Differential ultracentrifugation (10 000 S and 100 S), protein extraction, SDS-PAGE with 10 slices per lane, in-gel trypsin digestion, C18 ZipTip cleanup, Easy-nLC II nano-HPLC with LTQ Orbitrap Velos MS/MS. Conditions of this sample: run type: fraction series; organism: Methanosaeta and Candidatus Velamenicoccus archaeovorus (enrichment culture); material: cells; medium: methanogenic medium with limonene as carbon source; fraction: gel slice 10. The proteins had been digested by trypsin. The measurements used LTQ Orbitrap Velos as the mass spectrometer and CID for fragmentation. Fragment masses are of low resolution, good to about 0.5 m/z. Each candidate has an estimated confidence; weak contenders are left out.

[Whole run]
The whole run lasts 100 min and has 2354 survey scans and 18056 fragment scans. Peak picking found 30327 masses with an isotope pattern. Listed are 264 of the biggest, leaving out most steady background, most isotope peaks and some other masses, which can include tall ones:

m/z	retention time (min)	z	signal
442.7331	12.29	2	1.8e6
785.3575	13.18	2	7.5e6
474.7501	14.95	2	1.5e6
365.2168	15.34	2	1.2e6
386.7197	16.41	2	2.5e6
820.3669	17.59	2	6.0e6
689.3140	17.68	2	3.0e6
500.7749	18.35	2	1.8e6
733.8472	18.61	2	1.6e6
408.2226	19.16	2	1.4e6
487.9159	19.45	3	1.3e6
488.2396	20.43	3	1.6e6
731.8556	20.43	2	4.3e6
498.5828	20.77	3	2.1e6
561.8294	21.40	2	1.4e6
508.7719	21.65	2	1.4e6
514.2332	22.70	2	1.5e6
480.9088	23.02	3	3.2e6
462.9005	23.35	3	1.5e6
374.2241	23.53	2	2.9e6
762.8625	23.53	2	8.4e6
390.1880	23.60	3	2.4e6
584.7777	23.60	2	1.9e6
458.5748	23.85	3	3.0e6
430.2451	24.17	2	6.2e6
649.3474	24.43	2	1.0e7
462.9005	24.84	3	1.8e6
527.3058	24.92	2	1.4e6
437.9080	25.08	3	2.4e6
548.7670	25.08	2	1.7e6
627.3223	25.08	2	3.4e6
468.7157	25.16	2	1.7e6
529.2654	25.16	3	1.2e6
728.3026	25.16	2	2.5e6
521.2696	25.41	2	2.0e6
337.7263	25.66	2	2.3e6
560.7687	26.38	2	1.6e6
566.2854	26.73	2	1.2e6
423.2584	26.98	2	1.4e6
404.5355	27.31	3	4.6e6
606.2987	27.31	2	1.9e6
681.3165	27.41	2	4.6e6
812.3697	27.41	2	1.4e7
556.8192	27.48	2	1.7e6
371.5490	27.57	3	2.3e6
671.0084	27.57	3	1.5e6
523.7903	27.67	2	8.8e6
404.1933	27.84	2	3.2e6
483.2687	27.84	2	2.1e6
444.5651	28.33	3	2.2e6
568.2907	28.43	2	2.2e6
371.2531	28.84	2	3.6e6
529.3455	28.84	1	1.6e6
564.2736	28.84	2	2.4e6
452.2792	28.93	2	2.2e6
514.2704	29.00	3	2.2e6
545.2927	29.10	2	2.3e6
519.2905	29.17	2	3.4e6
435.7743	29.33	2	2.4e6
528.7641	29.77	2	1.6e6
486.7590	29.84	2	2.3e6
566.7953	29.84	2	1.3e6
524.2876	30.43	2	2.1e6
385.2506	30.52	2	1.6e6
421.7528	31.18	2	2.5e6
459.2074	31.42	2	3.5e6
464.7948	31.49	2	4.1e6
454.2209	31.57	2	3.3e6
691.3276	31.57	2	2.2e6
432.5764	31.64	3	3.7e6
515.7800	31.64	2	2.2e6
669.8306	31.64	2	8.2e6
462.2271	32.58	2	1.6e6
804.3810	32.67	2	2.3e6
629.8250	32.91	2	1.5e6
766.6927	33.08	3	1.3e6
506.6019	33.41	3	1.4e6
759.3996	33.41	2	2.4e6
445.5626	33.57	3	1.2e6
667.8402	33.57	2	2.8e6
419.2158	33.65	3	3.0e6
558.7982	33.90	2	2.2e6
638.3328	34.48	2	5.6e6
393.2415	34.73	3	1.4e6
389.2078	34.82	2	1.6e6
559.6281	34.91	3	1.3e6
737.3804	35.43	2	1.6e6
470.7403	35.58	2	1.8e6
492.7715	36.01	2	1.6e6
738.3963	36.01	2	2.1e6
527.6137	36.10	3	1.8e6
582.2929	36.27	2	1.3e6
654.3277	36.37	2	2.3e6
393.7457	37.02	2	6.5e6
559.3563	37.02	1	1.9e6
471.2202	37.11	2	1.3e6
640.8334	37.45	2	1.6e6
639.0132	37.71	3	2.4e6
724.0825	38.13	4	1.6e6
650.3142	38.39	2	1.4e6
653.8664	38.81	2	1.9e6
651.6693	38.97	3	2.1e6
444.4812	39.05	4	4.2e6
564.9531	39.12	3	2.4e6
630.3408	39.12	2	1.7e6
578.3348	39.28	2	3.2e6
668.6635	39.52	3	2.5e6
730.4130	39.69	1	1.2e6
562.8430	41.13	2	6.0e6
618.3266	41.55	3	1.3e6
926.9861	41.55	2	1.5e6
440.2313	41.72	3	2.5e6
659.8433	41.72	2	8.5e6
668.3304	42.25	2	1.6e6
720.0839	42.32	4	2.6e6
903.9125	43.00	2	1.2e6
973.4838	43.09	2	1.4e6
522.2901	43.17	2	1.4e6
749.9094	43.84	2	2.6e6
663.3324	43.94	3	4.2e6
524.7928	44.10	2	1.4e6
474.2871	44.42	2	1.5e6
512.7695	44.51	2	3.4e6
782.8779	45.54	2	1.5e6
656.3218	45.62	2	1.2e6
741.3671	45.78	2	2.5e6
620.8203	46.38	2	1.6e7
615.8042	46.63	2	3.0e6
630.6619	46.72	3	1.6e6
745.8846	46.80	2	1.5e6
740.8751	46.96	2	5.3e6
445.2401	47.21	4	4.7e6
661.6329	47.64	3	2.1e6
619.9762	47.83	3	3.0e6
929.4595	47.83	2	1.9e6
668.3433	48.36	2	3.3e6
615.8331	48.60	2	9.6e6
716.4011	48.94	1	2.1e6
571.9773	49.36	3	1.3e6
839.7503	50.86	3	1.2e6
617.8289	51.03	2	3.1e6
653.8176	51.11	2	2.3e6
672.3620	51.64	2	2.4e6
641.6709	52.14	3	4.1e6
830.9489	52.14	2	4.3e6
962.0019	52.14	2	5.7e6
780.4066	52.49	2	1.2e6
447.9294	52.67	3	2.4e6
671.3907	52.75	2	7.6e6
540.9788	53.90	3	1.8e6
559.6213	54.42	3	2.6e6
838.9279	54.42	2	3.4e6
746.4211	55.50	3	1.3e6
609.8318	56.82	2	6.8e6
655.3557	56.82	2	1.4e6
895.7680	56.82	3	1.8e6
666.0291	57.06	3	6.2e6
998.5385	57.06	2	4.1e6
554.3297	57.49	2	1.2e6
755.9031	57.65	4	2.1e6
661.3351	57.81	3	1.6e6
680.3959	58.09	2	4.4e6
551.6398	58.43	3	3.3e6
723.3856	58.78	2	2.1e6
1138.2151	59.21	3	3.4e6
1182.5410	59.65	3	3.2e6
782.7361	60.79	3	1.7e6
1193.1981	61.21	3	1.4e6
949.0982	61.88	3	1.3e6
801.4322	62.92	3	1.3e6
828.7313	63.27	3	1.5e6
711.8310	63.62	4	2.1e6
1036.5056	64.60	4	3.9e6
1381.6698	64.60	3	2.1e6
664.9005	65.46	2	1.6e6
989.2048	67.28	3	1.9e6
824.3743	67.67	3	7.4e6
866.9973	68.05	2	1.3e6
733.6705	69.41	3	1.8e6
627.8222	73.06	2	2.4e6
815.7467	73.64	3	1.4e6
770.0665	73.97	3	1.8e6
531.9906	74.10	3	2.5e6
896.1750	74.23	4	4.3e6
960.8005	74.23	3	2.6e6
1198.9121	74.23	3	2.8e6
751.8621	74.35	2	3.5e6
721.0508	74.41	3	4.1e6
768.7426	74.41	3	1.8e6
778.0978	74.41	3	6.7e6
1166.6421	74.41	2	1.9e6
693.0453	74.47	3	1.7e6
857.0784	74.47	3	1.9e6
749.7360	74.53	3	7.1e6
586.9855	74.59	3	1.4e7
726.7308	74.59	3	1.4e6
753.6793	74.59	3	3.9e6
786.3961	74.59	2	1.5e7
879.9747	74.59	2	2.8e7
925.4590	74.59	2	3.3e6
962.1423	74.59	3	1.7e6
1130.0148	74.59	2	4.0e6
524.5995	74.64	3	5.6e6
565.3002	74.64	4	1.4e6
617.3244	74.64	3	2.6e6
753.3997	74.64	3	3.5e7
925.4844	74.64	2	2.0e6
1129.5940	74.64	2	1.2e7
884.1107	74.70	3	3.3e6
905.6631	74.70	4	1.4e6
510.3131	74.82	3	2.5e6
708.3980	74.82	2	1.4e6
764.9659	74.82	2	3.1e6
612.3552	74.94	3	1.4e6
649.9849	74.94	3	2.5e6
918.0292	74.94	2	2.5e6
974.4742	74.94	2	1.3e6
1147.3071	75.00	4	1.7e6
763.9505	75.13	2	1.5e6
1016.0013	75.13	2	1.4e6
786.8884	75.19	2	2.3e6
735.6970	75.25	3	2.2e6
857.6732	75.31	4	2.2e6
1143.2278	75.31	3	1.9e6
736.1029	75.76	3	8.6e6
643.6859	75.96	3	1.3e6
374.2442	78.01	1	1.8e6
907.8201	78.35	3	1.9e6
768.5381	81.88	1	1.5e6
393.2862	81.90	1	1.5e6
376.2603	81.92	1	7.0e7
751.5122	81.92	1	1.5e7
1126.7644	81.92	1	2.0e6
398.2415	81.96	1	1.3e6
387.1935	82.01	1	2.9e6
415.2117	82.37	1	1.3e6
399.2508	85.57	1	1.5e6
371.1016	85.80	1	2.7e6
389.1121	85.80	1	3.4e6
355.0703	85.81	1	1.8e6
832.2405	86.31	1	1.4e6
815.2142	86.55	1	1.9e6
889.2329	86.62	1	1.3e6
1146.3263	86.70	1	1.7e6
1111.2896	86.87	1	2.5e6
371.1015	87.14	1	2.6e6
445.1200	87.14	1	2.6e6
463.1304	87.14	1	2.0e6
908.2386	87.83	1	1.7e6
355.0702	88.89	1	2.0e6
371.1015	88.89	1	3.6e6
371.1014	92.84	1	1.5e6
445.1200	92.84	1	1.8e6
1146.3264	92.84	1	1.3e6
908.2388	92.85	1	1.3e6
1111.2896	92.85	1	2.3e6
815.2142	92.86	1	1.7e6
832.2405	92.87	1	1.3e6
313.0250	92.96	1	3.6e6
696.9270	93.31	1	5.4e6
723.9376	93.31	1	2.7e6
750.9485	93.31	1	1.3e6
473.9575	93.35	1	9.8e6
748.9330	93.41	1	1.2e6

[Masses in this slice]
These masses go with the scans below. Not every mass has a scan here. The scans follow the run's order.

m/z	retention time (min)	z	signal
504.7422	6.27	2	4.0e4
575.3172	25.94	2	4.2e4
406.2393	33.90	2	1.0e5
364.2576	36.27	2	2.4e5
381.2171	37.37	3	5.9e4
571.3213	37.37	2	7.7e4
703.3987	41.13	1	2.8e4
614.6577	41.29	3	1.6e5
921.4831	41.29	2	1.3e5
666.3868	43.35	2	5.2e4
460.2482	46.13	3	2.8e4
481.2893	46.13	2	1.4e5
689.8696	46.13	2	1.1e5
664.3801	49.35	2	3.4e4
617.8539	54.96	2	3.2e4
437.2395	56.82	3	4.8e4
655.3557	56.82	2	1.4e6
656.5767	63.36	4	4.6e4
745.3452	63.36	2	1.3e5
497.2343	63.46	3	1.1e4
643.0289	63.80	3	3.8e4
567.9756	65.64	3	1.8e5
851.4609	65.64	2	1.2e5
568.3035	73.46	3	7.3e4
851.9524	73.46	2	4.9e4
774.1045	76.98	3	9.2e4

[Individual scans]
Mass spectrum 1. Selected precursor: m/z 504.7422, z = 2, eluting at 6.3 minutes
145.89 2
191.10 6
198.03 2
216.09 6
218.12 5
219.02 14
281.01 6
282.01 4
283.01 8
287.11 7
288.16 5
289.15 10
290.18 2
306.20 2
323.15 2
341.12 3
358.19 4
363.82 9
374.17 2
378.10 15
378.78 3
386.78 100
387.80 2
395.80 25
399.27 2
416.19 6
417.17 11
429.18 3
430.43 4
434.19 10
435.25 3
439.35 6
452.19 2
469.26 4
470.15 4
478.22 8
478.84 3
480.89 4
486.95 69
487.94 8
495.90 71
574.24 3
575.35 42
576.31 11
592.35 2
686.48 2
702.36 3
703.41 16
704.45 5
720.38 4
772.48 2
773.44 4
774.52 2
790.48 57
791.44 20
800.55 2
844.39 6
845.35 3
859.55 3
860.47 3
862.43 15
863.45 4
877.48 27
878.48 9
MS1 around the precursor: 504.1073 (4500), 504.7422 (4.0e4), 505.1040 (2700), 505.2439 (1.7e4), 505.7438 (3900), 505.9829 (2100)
ID: MSSQASQAAK
How sure: 99%
Fragment matches: a2 191.10; y2 218.12; b2 219.02; y3 289.15; b3 306.20; y8-H2O^2+ 386.78; y8^2+ 395.80; y4-H2O 399.27; b4-H2O 416.19; b4-NH3 417.17; b4 434.19; b4 isotope 435.25; y9^2+ 439.35; precursor-H2O^2+ 495.90; b6-H2O 574.24; y6 575.35; y6 isotope 576.31; b6 592.35; y7-NH3 686.48; b7-H2O 702.36; y7 703.41; y7 isotope 704.45; b7 720.38; y8-H2O 772.48; y8 790.48; b9-H2O 844.39; y9-H2O 859.55; b9 862.43; b9 isotope 863.45; y9 877.48; y9 isotope 878.48

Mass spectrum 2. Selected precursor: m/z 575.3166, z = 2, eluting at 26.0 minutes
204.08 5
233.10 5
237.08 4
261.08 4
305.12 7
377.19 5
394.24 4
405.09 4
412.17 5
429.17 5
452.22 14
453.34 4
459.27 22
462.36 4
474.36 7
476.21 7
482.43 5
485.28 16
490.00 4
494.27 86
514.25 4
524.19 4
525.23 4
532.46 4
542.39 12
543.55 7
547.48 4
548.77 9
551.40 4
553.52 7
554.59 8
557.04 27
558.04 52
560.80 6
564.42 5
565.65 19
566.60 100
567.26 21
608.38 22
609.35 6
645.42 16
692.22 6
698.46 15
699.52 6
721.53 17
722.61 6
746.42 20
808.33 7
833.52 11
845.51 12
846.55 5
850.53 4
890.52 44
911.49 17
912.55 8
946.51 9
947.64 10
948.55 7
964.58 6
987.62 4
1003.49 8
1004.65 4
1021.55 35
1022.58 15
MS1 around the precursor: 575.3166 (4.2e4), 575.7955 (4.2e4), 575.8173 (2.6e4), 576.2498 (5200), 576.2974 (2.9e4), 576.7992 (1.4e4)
ID: KGNEIGVFTGK
How sure: 99%
Fragment matches: y2 204.08; b4-NH3 412.17; b4 429.17; y4 452.22; y4 isotope 453.34; b5-NH3 525.23; b5 542.39; y5 551.40; precursor-H2O^2+ 566.60; y6 608.38; y6 isotope 609.35; b7 698.46; b7 isotope 699.52; y7 721.53; y7 isotope 722.61; y8-NH3 833.52; b8 845.51; b8 isotope 846.55; y8 850.53; b9 946.51; y9 964.58; y10 1021.55; y10 isotope 1022.58

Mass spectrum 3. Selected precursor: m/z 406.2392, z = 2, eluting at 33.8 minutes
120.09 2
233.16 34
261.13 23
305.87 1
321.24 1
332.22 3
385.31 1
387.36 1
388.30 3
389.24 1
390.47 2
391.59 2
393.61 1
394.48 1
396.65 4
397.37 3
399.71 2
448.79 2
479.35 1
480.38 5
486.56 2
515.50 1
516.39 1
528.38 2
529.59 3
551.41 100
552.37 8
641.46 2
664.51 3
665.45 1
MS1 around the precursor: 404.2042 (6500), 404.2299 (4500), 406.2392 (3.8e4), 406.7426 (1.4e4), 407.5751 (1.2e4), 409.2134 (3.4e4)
ID: FIAGYIK
How sure: 85%
Next best: FLAGYIK (10%)
The I/L forms fit the peaks equally well.
Fragment matches, taking the likeliest candidate: a2 233.16; b2 261.13; b3 332.22; precursor-H2O^2+ 397.37; y4 480.38; y5 551.41; b5 552.37; y6 664.51

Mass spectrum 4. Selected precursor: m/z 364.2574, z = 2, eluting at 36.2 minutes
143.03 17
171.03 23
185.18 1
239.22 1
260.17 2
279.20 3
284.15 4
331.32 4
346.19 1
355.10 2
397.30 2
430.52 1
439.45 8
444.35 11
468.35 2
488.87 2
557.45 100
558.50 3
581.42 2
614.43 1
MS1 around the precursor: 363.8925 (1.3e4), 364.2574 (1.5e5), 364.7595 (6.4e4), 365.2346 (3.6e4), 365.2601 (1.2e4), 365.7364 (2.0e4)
ID: AVLIALK
How sure: 99%
Fragment matches: a2 143.03; b2 171.03; y5^2+ 279.20; b3 284.15; y3 331.32; b4 397.30; y4 444.35; b5 468.35; y5 557.45; y5 isotope 558.50; b6 581.42

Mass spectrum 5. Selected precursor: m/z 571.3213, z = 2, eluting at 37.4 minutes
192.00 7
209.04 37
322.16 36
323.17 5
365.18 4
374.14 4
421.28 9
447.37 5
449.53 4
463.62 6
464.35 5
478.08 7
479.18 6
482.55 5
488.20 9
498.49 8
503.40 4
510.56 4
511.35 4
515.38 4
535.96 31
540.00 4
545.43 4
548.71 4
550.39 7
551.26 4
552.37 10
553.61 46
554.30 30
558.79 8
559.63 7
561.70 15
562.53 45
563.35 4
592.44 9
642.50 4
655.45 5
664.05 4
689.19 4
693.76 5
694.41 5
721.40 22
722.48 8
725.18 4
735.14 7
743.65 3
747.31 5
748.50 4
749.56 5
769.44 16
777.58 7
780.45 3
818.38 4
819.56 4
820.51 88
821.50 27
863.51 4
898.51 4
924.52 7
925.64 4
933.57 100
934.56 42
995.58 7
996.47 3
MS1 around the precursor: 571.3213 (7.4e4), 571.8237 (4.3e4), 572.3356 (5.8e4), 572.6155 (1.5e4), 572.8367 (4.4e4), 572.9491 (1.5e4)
ID: AHIVENLFAK
How sure: 99%
Fragment matches: b2 209.04; b3 322.16; y3 365.18; b4 421.28; b9^2+ 498.49; y9^2+ 535.96; b5 550.39; precursor-H2O^2+ 562.53; y5 592.44; y6 721.40; y6 isotope 722.48; b7 777.58; y7 820.51; y7 isotope 821.50; b8 924.52; b8 isotope 925.64; y8 933.57; y8 isotope 934.56; b9 995.58; b9 isotope 996.47

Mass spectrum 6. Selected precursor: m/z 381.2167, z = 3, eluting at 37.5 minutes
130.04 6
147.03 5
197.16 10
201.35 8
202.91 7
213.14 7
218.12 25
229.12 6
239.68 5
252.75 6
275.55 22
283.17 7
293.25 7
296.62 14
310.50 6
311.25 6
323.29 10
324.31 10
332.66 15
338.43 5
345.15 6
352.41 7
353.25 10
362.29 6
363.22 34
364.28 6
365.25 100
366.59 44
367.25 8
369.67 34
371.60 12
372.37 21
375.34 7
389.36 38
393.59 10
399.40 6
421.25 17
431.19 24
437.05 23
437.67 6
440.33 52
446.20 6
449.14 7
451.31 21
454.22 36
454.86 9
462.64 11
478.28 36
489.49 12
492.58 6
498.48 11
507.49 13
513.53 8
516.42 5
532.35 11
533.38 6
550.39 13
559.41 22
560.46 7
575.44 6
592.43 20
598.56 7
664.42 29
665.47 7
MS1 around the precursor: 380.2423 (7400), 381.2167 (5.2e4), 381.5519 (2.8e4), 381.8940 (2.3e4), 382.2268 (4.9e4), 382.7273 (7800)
The same neutral mass as scan 5, in a different charge state and at about the same time. Shared peaks include that scan's b4, b5, b9^2+, y3 and y5.
ID: AHIVENLFAK
How sure: 99%
Fragment matches: y1 147.03; y2 218.12; b5^2+ 275.55; y5^2+ 296.62; b6^2+ 332.66; y3 365.25; b7^2+ 389.36; b4 421.25; b8^2+ 462.64; y4 478.28; b9-H2O^2+ 489.49; b9^2+ 498.48; b5-H2O 532.35; b5 550.39; y5 592.43; b6 664.42; b6 isotope 665.47

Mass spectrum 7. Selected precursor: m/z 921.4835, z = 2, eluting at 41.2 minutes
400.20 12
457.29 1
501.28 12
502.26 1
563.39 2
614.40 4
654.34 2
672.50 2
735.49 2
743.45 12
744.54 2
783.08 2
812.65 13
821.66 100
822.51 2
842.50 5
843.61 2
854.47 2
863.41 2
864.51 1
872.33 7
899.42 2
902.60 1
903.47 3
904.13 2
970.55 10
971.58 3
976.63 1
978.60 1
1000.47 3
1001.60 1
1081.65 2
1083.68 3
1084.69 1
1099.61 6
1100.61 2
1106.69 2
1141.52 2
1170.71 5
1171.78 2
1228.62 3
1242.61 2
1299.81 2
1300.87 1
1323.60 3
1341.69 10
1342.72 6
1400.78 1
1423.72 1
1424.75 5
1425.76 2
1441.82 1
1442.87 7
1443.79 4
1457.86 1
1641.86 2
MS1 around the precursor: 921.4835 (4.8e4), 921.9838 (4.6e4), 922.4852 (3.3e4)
ID: VTPSGTESIQVEITPQR
How sure: 99%
Fragment matches: y3 400.20; y4 501.28; y4 isotope 502.26; y5 614.40; b7-H2O 654.34; y6 743.45; y6 isotope 744.54; y15-H2O^2+ 812.65; y15^2+ 821.66; y7 842.50; y7 isotope 843.61; b9-H2O 854.47; y8 970.55; y8 isotope 971.58; b10 1000.47; b10 isotope 1001.60; b11-H2O 1081.65; y9 1083.68; y9 isotope 1084.69; b11 1099.61; b11 isotope 1100.61; y10 1170.71; y10 isotope 1171.78; b12 1228.62; b13-H2O 1323.60; b13 1341.69; b13 isotope 1342.72; b14-H2O 1424.75; b14 1442.87; b14 isotope 1443.79

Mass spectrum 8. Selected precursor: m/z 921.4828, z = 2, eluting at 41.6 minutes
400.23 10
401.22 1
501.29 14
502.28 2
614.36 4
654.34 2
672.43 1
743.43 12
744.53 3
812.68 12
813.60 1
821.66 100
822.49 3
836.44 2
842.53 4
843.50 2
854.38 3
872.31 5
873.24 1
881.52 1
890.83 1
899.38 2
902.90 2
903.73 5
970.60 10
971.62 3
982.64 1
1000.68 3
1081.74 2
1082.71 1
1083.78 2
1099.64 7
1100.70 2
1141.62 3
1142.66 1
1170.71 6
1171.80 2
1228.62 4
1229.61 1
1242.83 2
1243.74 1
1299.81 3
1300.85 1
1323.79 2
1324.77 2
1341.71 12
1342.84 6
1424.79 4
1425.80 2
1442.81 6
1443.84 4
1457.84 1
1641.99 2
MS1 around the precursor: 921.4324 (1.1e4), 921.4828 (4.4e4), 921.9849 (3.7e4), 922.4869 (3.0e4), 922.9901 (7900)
The same precursor as scan 7 and at about the same time. The peaks in common include that scan's y4, y5, y6, y7, y8, y9, y10 and y15^2+.
ID: VTPSGTESIQVEITPQR
How sure: 99%
Fragment matches: y3 400.23; y3 isotope 401.22; y4 501.29; y4 isotope 502.28; y5 614.36; b7-H2O 654.34; y6 743.43; y6 isotope 744.53; y15-H2O^2+ 812.68; y15^2+ 821.66; y7 842.53; y7 isotope 843.50; b9-H2O 854.38; y8 970.60; y8 isotope 971.62; b10 1000.68; y9 1083.78; b11 1099.64; b11 isotope 1100.70; y10 1170.71; y10 isotope 1171.80; b12 1228.62; b12 isotope 1229.61; y11 1299.81; y11 isotope 1300.85; b13-H2O 1323.79; b13 1341.71; b13 isotope 1342.84; b14-H2O 1424.79; b14 1442.81; b14 isotope 1443.84

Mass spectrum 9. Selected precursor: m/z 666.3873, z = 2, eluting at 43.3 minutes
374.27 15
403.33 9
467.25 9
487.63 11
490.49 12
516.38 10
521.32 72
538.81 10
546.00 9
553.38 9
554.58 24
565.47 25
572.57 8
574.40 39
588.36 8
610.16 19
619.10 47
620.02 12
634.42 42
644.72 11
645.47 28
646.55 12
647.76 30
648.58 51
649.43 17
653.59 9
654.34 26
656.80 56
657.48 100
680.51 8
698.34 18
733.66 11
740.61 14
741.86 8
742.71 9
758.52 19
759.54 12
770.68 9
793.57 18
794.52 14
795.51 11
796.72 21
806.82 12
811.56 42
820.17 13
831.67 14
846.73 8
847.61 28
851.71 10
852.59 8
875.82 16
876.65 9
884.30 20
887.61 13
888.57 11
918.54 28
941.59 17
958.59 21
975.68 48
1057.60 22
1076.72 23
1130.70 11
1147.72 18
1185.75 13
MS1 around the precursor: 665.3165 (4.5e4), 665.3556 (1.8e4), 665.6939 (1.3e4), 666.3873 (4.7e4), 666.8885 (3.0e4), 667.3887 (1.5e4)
ID: IAATGANVLFVQK
How sure: 99%
Fragment matches: y3 374.27; b6-H2O 467.25; y4 521.32; y11^2+ 574.40; y12^2+ 610.16; y5 634.42; precursor-H2O^2+ 657.48; b8-H2O 680.51; b8 698.34; y6 733.66; b9-H2O 793.57; b9 811.56; y7 847.61; y8 918.54; b10-NH3 941.59; b10 958.59; y9 975.68; b11 1057.60; y10 1076.72; y11-NH3 1130.70; y11 1147.72; b12 1185.75

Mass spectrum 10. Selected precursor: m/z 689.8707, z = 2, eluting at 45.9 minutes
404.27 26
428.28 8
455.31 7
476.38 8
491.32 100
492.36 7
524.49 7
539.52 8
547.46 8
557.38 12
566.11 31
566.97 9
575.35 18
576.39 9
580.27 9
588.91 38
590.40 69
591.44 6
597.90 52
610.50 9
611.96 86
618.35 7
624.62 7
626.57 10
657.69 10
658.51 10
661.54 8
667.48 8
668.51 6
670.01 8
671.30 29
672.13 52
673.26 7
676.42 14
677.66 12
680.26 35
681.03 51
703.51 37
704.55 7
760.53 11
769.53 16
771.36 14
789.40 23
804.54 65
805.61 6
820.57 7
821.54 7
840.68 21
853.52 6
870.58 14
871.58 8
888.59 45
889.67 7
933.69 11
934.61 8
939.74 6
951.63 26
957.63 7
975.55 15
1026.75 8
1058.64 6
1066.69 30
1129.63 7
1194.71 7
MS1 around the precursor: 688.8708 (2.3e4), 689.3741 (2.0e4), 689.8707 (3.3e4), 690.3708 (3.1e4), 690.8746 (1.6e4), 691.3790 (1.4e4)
ID: LAQDFTLVSTAGR
How sure: 99%
Fragment matches: y4 404.27; b4 428.28; y9^2+ 476.38; y5 491.32; y5 isotope 492.36; b5-H2O 557.38; b5 575.35; b5 isotope 576.39; y6 590.40; y6 isotope 591.44; y11^2+ 597.90; b6 676.42; precursor-H2O^2+ 681.03; y7 703.51; y7 isotope 704.55; b7 789.40; y8 804.54; y8 isotope 805.61; b8-H2O 870.58; b8 888.59; b8 isotope 889.67; y9 951.63; b9-H2O 957.63; b9 975.55; b10-H2O 1058.64; y10 1066.69; b11-H2O 1129.63; y11 1194.71

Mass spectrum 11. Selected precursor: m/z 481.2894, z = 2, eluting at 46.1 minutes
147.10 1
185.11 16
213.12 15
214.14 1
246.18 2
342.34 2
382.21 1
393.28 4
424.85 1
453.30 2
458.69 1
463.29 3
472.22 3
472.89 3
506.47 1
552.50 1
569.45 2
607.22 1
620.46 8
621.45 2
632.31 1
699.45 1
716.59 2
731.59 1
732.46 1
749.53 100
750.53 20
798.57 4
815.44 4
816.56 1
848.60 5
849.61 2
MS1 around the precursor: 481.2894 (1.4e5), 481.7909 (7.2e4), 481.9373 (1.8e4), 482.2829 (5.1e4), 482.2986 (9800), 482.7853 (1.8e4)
ID: LVENLFVK
How sure: 99%
Fragment matches: a2 185.11; b2 213.12; y3 393.28; precursor-H2O^2+ 472.22; y5 620.46; y5 isotope 621.45; y6 749.53; y6 isotope 750.53; b7-NH3 798.57; b7 815.44; b7 isotope 816.56; y7 848.60; y7 isotope 849.61

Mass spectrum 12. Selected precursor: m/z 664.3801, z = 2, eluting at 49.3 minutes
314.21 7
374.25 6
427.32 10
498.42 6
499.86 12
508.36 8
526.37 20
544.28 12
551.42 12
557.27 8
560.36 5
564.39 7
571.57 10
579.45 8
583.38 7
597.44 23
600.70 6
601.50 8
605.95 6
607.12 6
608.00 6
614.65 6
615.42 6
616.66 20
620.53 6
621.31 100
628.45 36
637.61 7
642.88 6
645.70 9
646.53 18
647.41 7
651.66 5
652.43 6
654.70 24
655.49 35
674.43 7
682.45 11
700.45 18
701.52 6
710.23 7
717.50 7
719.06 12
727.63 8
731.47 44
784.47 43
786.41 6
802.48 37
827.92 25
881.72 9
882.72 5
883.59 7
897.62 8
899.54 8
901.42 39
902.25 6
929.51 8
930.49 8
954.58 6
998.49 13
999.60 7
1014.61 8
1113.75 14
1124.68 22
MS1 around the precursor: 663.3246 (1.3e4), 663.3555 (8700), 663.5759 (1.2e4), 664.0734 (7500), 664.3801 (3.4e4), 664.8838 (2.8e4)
ID: SLLIVAGNDAGLGK
How sure: 99%
Fragment matches: b3 314.21; y4 374.25; b4 427.32; a5 498.42; b5-H2O 508.36; b5 526.37; y6 560.36; y12^2+ 564.39; b6-H2O 579.45; b6 597.44; y13^2+ 621.31; precursor-H2O^2+ 655.49; y7 674.43; y8 731.47; y9 802.48; y10 901.42; y10 isotope 902.25; b10 954.58; y11 1014.61; b12 1124.68

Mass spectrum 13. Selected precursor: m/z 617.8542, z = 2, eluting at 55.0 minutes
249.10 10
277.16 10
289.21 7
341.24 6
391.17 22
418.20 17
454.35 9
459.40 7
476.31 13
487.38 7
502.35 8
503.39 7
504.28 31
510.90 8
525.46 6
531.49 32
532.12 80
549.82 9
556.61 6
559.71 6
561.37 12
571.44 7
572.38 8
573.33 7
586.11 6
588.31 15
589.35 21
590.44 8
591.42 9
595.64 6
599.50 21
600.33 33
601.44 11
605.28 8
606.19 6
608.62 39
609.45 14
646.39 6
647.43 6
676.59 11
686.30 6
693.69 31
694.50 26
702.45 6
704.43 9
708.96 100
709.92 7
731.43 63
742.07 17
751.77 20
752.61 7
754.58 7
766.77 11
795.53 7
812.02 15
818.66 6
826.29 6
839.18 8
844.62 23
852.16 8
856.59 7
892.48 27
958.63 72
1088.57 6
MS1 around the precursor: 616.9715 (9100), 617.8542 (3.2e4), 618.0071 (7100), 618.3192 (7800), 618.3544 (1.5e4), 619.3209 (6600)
ID: IYNLLSIEAAK
How sure: 99%
Fragment matches: a2 249.10; b2 277.16; y3 289.21; b3 391.17; y4 418.20; a4 476.31; b4-NH3 487.38; b4 504.28; y5 531.49; y10^2+ 561.37; a5 589.35; b5-NH3 or y6-H2O 600.33; precursor-H2O^2+ 608.62; b6-H2O 686.30; b6 704.43; y7 731.43; y8 844.62; y9 958.63; b10 1088.57

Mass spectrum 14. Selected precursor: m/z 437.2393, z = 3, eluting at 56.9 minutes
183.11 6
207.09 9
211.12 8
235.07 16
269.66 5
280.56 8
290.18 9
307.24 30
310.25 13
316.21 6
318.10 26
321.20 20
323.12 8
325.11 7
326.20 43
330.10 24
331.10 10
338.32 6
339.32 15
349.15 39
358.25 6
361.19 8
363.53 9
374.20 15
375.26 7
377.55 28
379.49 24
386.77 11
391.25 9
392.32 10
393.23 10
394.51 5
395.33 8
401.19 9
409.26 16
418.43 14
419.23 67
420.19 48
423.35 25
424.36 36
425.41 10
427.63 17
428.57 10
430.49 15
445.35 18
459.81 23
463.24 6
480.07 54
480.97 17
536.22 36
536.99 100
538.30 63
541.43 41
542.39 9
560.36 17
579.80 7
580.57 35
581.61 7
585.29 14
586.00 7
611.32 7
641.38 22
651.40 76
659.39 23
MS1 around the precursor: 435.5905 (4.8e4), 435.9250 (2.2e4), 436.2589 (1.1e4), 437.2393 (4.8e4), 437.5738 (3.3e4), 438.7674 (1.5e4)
ID: EVYAPVIDLYK
How sure: 99%
Fragment matches: b2-H2O 211.12; y4^2+ 269.66; y2 310.25; y5^2+ 326.20; b3-H2O 374.20; b7^2+ 386.77; b3 392.32; y3 423.35; y7^2+ 424.36; y8^2+ 459.81; b4 463.24; y4 538.30; y9^2+ 541.43; b5 560.36; b6-H2O 641.38; y5 651.40; b6 659.39

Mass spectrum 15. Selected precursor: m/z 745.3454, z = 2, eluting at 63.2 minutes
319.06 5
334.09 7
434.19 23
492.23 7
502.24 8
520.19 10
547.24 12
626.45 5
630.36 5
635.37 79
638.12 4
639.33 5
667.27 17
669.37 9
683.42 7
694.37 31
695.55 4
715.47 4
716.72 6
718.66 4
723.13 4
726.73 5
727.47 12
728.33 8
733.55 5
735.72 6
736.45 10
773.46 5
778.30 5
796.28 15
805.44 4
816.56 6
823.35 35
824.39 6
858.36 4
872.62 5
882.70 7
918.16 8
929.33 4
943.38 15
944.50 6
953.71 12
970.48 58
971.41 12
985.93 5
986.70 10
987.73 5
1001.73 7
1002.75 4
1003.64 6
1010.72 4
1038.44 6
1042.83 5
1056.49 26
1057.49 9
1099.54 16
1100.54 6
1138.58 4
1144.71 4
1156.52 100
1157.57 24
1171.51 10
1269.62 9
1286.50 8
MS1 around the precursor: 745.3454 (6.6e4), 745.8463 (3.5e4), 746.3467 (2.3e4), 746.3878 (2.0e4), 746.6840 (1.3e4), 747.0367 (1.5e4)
ID: GYIGEFEFIDDGK
How sure: 99%
Fragment matches: y3 319.06; b3 334.09; y4 434.19; a5 492.23; b5-H2O 502.24; b5 520.19; y5 547.24; y11^2+ 635.37; a6 639.33; b6 667.27; y6 694.37; y6 isotope 695.55; precursor-H2O^2+ 736.45; b7-H2O 778.30; b7 796.28; y7-H2O 805.44; y7 823.35; y7 isotope 824.39; b8 943.38; b8 isotope 944.50; y8 970.48; y8 isotope 971.41; b9-H2O 1038.44; b9 1056.49; b9 isotope 1057.49; y9 1099.54; y9 isotope 1100.54; y10-H2O 1138.58; y10 1156.52; y10 isotope 1157.57; b10 1171.51; y11 1269.62; b11 1286.50

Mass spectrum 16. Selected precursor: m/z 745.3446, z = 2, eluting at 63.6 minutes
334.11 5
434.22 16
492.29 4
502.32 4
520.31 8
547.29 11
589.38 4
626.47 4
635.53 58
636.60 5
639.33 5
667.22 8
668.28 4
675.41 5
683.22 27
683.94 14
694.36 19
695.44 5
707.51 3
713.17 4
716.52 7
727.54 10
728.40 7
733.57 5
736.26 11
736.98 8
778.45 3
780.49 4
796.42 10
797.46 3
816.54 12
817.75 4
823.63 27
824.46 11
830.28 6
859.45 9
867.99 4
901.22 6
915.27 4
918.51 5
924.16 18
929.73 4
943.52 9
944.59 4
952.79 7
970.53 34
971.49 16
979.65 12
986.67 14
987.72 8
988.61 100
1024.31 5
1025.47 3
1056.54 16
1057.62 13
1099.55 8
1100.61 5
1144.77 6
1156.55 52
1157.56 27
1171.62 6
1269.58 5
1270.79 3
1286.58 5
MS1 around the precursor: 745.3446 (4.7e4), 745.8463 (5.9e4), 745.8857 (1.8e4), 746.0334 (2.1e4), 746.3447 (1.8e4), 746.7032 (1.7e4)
Same precursor as scan 15 and at about the same time. Recurring here: scan 15's b11, y4, y5, y6, y8, y9, y10 and y11^2+.
ID: GYIGEFEFIDDGK
How sure: 99%
Fragment matches: b3 334.11; y4 434.22; a5 492.29; b5-H2O 502.32; b5 520.31; y5 547.29; y11^2+ 635.53; a6 639.33; b6 667.22; b6 isotope 668.28; y6 694.36; y6 isotope 695.44; precursor-H2O^2+ 736.26; b7-H2O 778.45; b7 796.42; b7 isotope 797.46; b8 943.52; b8 isotope 944.59; y8 970.53; y8 isotope 971.49; b9 1056.54; b9 isotope 1057.62; y9 1099.55; y9 isotope 1100.61; y10 1156.55; y10 isotope 1157.56; b10 1171.62; b11 1286.58

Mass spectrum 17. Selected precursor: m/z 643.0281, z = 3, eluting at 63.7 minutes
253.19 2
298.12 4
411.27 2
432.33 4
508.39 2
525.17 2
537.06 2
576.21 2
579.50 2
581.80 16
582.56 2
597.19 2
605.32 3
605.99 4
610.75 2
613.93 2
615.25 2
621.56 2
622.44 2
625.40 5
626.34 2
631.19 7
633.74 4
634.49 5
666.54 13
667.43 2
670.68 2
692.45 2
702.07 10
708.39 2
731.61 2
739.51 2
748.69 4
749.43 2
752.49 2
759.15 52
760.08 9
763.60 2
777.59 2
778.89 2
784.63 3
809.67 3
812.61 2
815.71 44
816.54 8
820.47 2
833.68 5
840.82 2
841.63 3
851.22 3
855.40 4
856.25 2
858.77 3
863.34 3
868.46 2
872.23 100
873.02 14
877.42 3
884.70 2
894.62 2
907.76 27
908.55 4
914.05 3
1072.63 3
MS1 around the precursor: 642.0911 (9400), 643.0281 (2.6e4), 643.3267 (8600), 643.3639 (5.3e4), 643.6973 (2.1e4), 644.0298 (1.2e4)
ID: IALLNAAVEIEKTEVDAK
How sure: 99%
Fragment matches: b3 298.12; b4 411.27; y4 432.33; y10^2+ or y16^3+ 581.80; y11^2+ 631.19; y12^2+ 666.54; y13^2+ 702.07; y14^2+ 759.15; y15^2+ 815.71; b16^2+ 855.40; y16^2+ 872.23; y17^2+ 907.76

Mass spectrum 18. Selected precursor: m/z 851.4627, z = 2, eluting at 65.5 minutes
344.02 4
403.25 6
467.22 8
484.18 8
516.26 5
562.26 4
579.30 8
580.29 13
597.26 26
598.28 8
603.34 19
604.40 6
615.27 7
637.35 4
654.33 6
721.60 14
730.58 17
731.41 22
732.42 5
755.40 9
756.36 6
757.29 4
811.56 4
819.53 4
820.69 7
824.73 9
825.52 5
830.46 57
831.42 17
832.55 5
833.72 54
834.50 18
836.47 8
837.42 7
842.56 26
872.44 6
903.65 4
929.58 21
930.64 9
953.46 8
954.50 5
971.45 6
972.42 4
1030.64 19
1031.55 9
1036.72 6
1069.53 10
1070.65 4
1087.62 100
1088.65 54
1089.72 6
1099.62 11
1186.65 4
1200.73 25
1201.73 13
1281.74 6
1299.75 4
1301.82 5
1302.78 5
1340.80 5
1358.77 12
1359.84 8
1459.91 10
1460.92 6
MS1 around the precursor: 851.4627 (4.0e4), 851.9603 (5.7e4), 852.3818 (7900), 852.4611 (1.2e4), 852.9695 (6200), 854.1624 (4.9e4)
ID: NGATGTIGTVVQSLVER
How sure: 99%
Fragment matches: y3 403.25; b6-H2O 484.18; y4 516.26; b7-H2O 597.26; y5 603.34; y5 isotope 604.40; b7 615.27; b8-H2O 654.33; y14-H2O^2+ 721.60; y14^2+ 730.58; y6 731.41; y6 isotope 732.42; b9-H2O 755.40; y7 830.46; y7 isotope 831.42; precursor-H2O^2+ 842.56; b10 872.44; y8 929.58; y8 isotope 930.64; b11-H2O 953.46; b11 971.45; b11 isotope 972.42; y9 1030.64; y9 isotope 1031.55; y10-H2O 1069.53; y10 1087.62; y10 isotope 1088.65; b12 1099.62; b13 1186.65; y11 1200.73; y11 isotope 1201.73; b14-H2O 1281.74; b14 1299.75; y12 1301.82; y12 isotope 1302.78; y13-H2O 1340.80; y13 1358.77; y13 isotope 1359.84; y14 1459.91; y14 isotope 1460.92

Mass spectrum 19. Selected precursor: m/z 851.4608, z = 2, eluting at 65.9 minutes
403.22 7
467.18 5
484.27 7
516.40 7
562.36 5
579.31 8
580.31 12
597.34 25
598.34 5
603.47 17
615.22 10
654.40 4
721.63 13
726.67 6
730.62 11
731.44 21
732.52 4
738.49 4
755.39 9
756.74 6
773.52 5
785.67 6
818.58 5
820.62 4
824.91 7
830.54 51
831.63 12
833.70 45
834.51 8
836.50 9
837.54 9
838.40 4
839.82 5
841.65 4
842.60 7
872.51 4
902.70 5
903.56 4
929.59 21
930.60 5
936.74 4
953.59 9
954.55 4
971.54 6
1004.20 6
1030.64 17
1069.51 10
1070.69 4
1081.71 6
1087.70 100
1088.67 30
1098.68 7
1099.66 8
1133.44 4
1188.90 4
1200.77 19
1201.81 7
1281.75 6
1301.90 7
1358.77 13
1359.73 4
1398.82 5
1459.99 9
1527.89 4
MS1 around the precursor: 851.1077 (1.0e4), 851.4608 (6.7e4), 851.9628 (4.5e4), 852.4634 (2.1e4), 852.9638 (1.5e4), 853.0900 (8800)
Same precursor as scan 18 and at about the same time. Shared peaks include that scan's y8, y9, y10, y11, y12, y13, y14 and y14^2+.
ID: NGATGTIGTVVQSLVER
How sure: 99%
Fragment matches: y3 403.22; b6-H2O 484.27; y4 516.40; b7-H2O 597.34; y5 603.47; b7 615.22; b8-H2O 654.40; y14-H2O^2+ 721.63; y14^2+ 730.62; y6 731.44; y6 isotope 732.52; b9-H2O 755.39; b9 773.52; y7 830.54; y7 isotope 831.63; precursor-H2O^2+ 842.60; b10 872.51; y8 929.59; y8 isotope 930.60; b11-H2O 953.59; b11 971.54; y9 1030.64; b12-H2O 1081.71; y10 1087.70; y10 isotope 1088.67; b12 1099.66; y11 1200.77; y11 isotope 1201.81; b14-H2O 1281.75; y12 1301.90; y13 1358.77; y13 isotope 1359.73; b15 1398.82; y14 1459.99; b16 1527.89

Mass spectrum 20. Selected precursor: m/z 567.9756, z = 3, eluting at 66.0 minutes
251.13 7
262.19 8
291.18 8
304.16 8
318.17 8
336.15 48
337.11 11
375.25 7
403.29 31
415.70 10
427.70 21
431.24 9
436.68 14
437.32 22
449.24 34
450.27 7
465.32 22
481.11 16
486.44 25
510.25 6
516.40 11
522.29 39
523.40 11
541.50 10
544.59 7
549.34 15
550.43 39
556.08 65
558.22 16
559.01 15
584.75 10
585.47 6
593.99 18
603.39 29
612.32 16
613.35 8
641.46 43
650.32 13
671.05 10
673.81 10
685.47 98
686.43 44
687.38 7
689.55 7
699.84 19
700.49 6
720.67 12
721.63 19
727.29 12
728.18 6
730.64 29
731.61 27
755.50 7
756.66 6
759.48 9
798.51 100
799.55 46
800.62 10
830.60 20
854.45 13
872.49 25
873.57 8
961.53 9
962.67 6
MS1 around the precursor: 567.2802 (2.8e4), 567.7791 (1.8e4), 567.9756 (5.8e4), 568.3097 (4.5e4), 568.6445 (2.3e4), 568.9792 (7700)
Same neutral mass as scan 19, in a different charge state and at about the same time. Shared peaks include that scan's b10, y3, y4, y5, y7 and y14^2+.
ID: NGATGTIGTVVQSLVER
How sure: 99%
Fragment matches: y2 304.16; y3 403.29; b10^2+ 436.68; y8^2+ 465.32; b11^2+ 486.44; y4 516.40; b12-H2O^2+ 541.50; y10^2+ 544.59; b12^2+ 550.43; b13^2+ 593.99; y5 603.39; b14-H2O^2+ 641.46; b14^2+ 650.32; b15^2+ 699.84; y14-H2O^2+ 721.63; y14^2+ 730.64; y7 830.60; b10-H2O 854.45; b10 872.49; b10 isotope 873.57

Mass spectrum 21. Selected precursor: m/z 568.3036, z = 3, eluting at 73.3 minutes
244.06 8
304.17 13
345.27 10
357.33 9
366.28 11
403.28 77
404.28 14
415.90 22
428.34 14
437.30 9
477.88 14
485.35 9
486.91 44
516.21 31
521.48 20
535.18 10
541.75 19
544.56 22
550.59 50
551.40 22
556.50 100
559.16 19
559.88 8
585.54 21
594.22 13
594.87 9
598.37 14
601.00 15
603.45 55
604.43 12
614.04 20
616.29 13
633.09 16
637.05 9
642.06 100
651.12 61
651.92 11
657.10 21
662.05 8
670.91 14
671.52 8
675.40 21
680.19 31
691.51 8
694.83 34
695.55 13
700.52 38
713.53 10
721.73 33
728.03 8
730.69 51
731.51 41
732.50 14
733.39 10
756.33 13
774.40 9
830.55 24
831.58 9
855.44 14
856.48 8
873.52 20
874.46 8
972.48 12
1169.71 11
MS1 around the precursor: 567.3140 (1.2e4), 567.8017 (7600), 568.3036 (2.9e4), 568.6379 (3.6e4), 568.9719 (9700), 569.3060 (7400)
Relative to scan 18, the neutral mass is about 0.98 Da heavier. Recurring here: that scan's y3, y5, y6, y7 and y14^2+.
ID: N[Deamidated]GATGTIGTVVQSLVER
How sure: 95%
Fragment matches: b3 244.06; y2 304.17; b4 345.27; y6^2+ 366.28; y3 403.28; y3 isotope 404.28; y7^2+ 415.90; b10-H2O^2+ 428.34; b10^2+ 437.30; b11-H2O^2+ 477.88; b6-H2O 485.35; b11^2+ 486.91; y9^2+ or y4 516.21; y10^2+ 544.56; b12^2+ 550.59; b7-H2O 598.37; y11^2+ 601.00; y5 603.45; y5 isotope 604.43; b7 616.29; b14-H2O^2+ 642.06; b14^2+ 651.12; y13^2+ 680.19; b15-H2O^2+ 691.51; b15^2+ 700.52; y14^2+ 730.69; y6 731.51; y6 isotope 732.50; b9 774.40; y7 830.55; y7 isotope 831.58; b10 873.52; b10 isotope 874.46; b11 972.48

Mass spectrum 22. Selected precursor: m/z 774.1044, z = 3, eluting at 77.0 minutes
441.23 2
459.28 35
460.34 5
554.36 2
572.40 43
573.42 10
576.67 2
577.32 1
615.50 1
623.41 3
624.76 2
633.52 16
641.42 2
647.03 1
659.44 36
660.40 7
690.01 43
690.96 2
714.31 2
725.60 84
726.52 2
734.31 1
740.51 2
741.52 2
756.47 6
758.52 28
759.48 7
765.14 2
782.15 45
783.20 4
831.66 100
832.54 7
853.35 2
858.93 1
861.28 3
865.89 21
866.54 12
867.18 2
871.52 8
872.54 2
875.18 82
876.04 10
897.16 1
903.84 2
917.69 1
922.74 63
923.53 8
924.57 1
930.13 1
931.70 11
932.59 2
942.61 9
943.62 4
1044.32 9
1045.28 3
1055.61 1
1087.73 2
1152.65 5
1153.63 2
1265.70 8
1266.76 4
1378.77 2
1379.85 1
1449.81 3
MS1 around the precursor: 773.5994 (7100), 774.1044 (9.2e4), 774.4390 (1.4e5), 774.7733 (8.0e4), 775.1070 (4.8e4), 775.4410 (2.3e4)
ID: unidentified

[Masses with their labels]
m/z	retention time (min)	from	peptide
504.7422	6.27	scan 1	MSSQASQAAK
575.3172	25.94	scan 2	KGNEIGVFTGK
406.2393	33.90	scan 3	FIAGYIK
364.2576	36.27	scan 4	AVLIALK
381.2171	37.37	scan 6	AHIVENLFAK
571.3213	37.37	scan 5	AHIVENLFAK
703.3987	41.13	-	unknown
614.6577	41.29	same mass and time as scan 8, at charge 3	VTPSGTESIQVEITPQR
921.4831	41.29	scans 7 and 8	VTPSGTESIQVEITPQR
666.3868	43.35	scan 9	IAATGANVLFVQK
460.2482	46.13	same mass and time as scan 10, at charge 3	LAQDFTLVSTAGR
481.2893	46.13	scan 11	LVENLFVK
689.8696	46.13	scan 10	LAQDFTLVSTAGR
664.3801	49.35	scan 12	SLLIVAGNDAGLGK
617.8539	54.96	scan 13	IYNLLSIEAAK
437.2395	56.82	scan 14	EVYAPVIDLYK
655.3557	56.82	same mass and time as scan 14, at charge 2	EVYAPVIDLYK
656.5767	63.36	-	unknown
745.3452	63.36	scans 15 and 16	GYIGEFEFIDDGK
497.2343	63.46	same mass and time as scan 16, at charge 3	GYIGEFEFIDDGK
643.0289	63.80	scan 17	IALLNAAVEIEKTEVDAK
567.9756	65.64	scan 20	NGATGTIGTVVQSLVER
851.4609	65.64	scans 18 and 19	NGATGTIGTVVQSLVER
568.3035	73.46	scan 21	N[Deamidated]GATGTIGTVVQSLVER
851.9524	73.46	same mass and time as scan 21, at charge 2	N[Deamidated]GATGTIGTVVQSLVER
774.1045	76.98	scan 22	unknown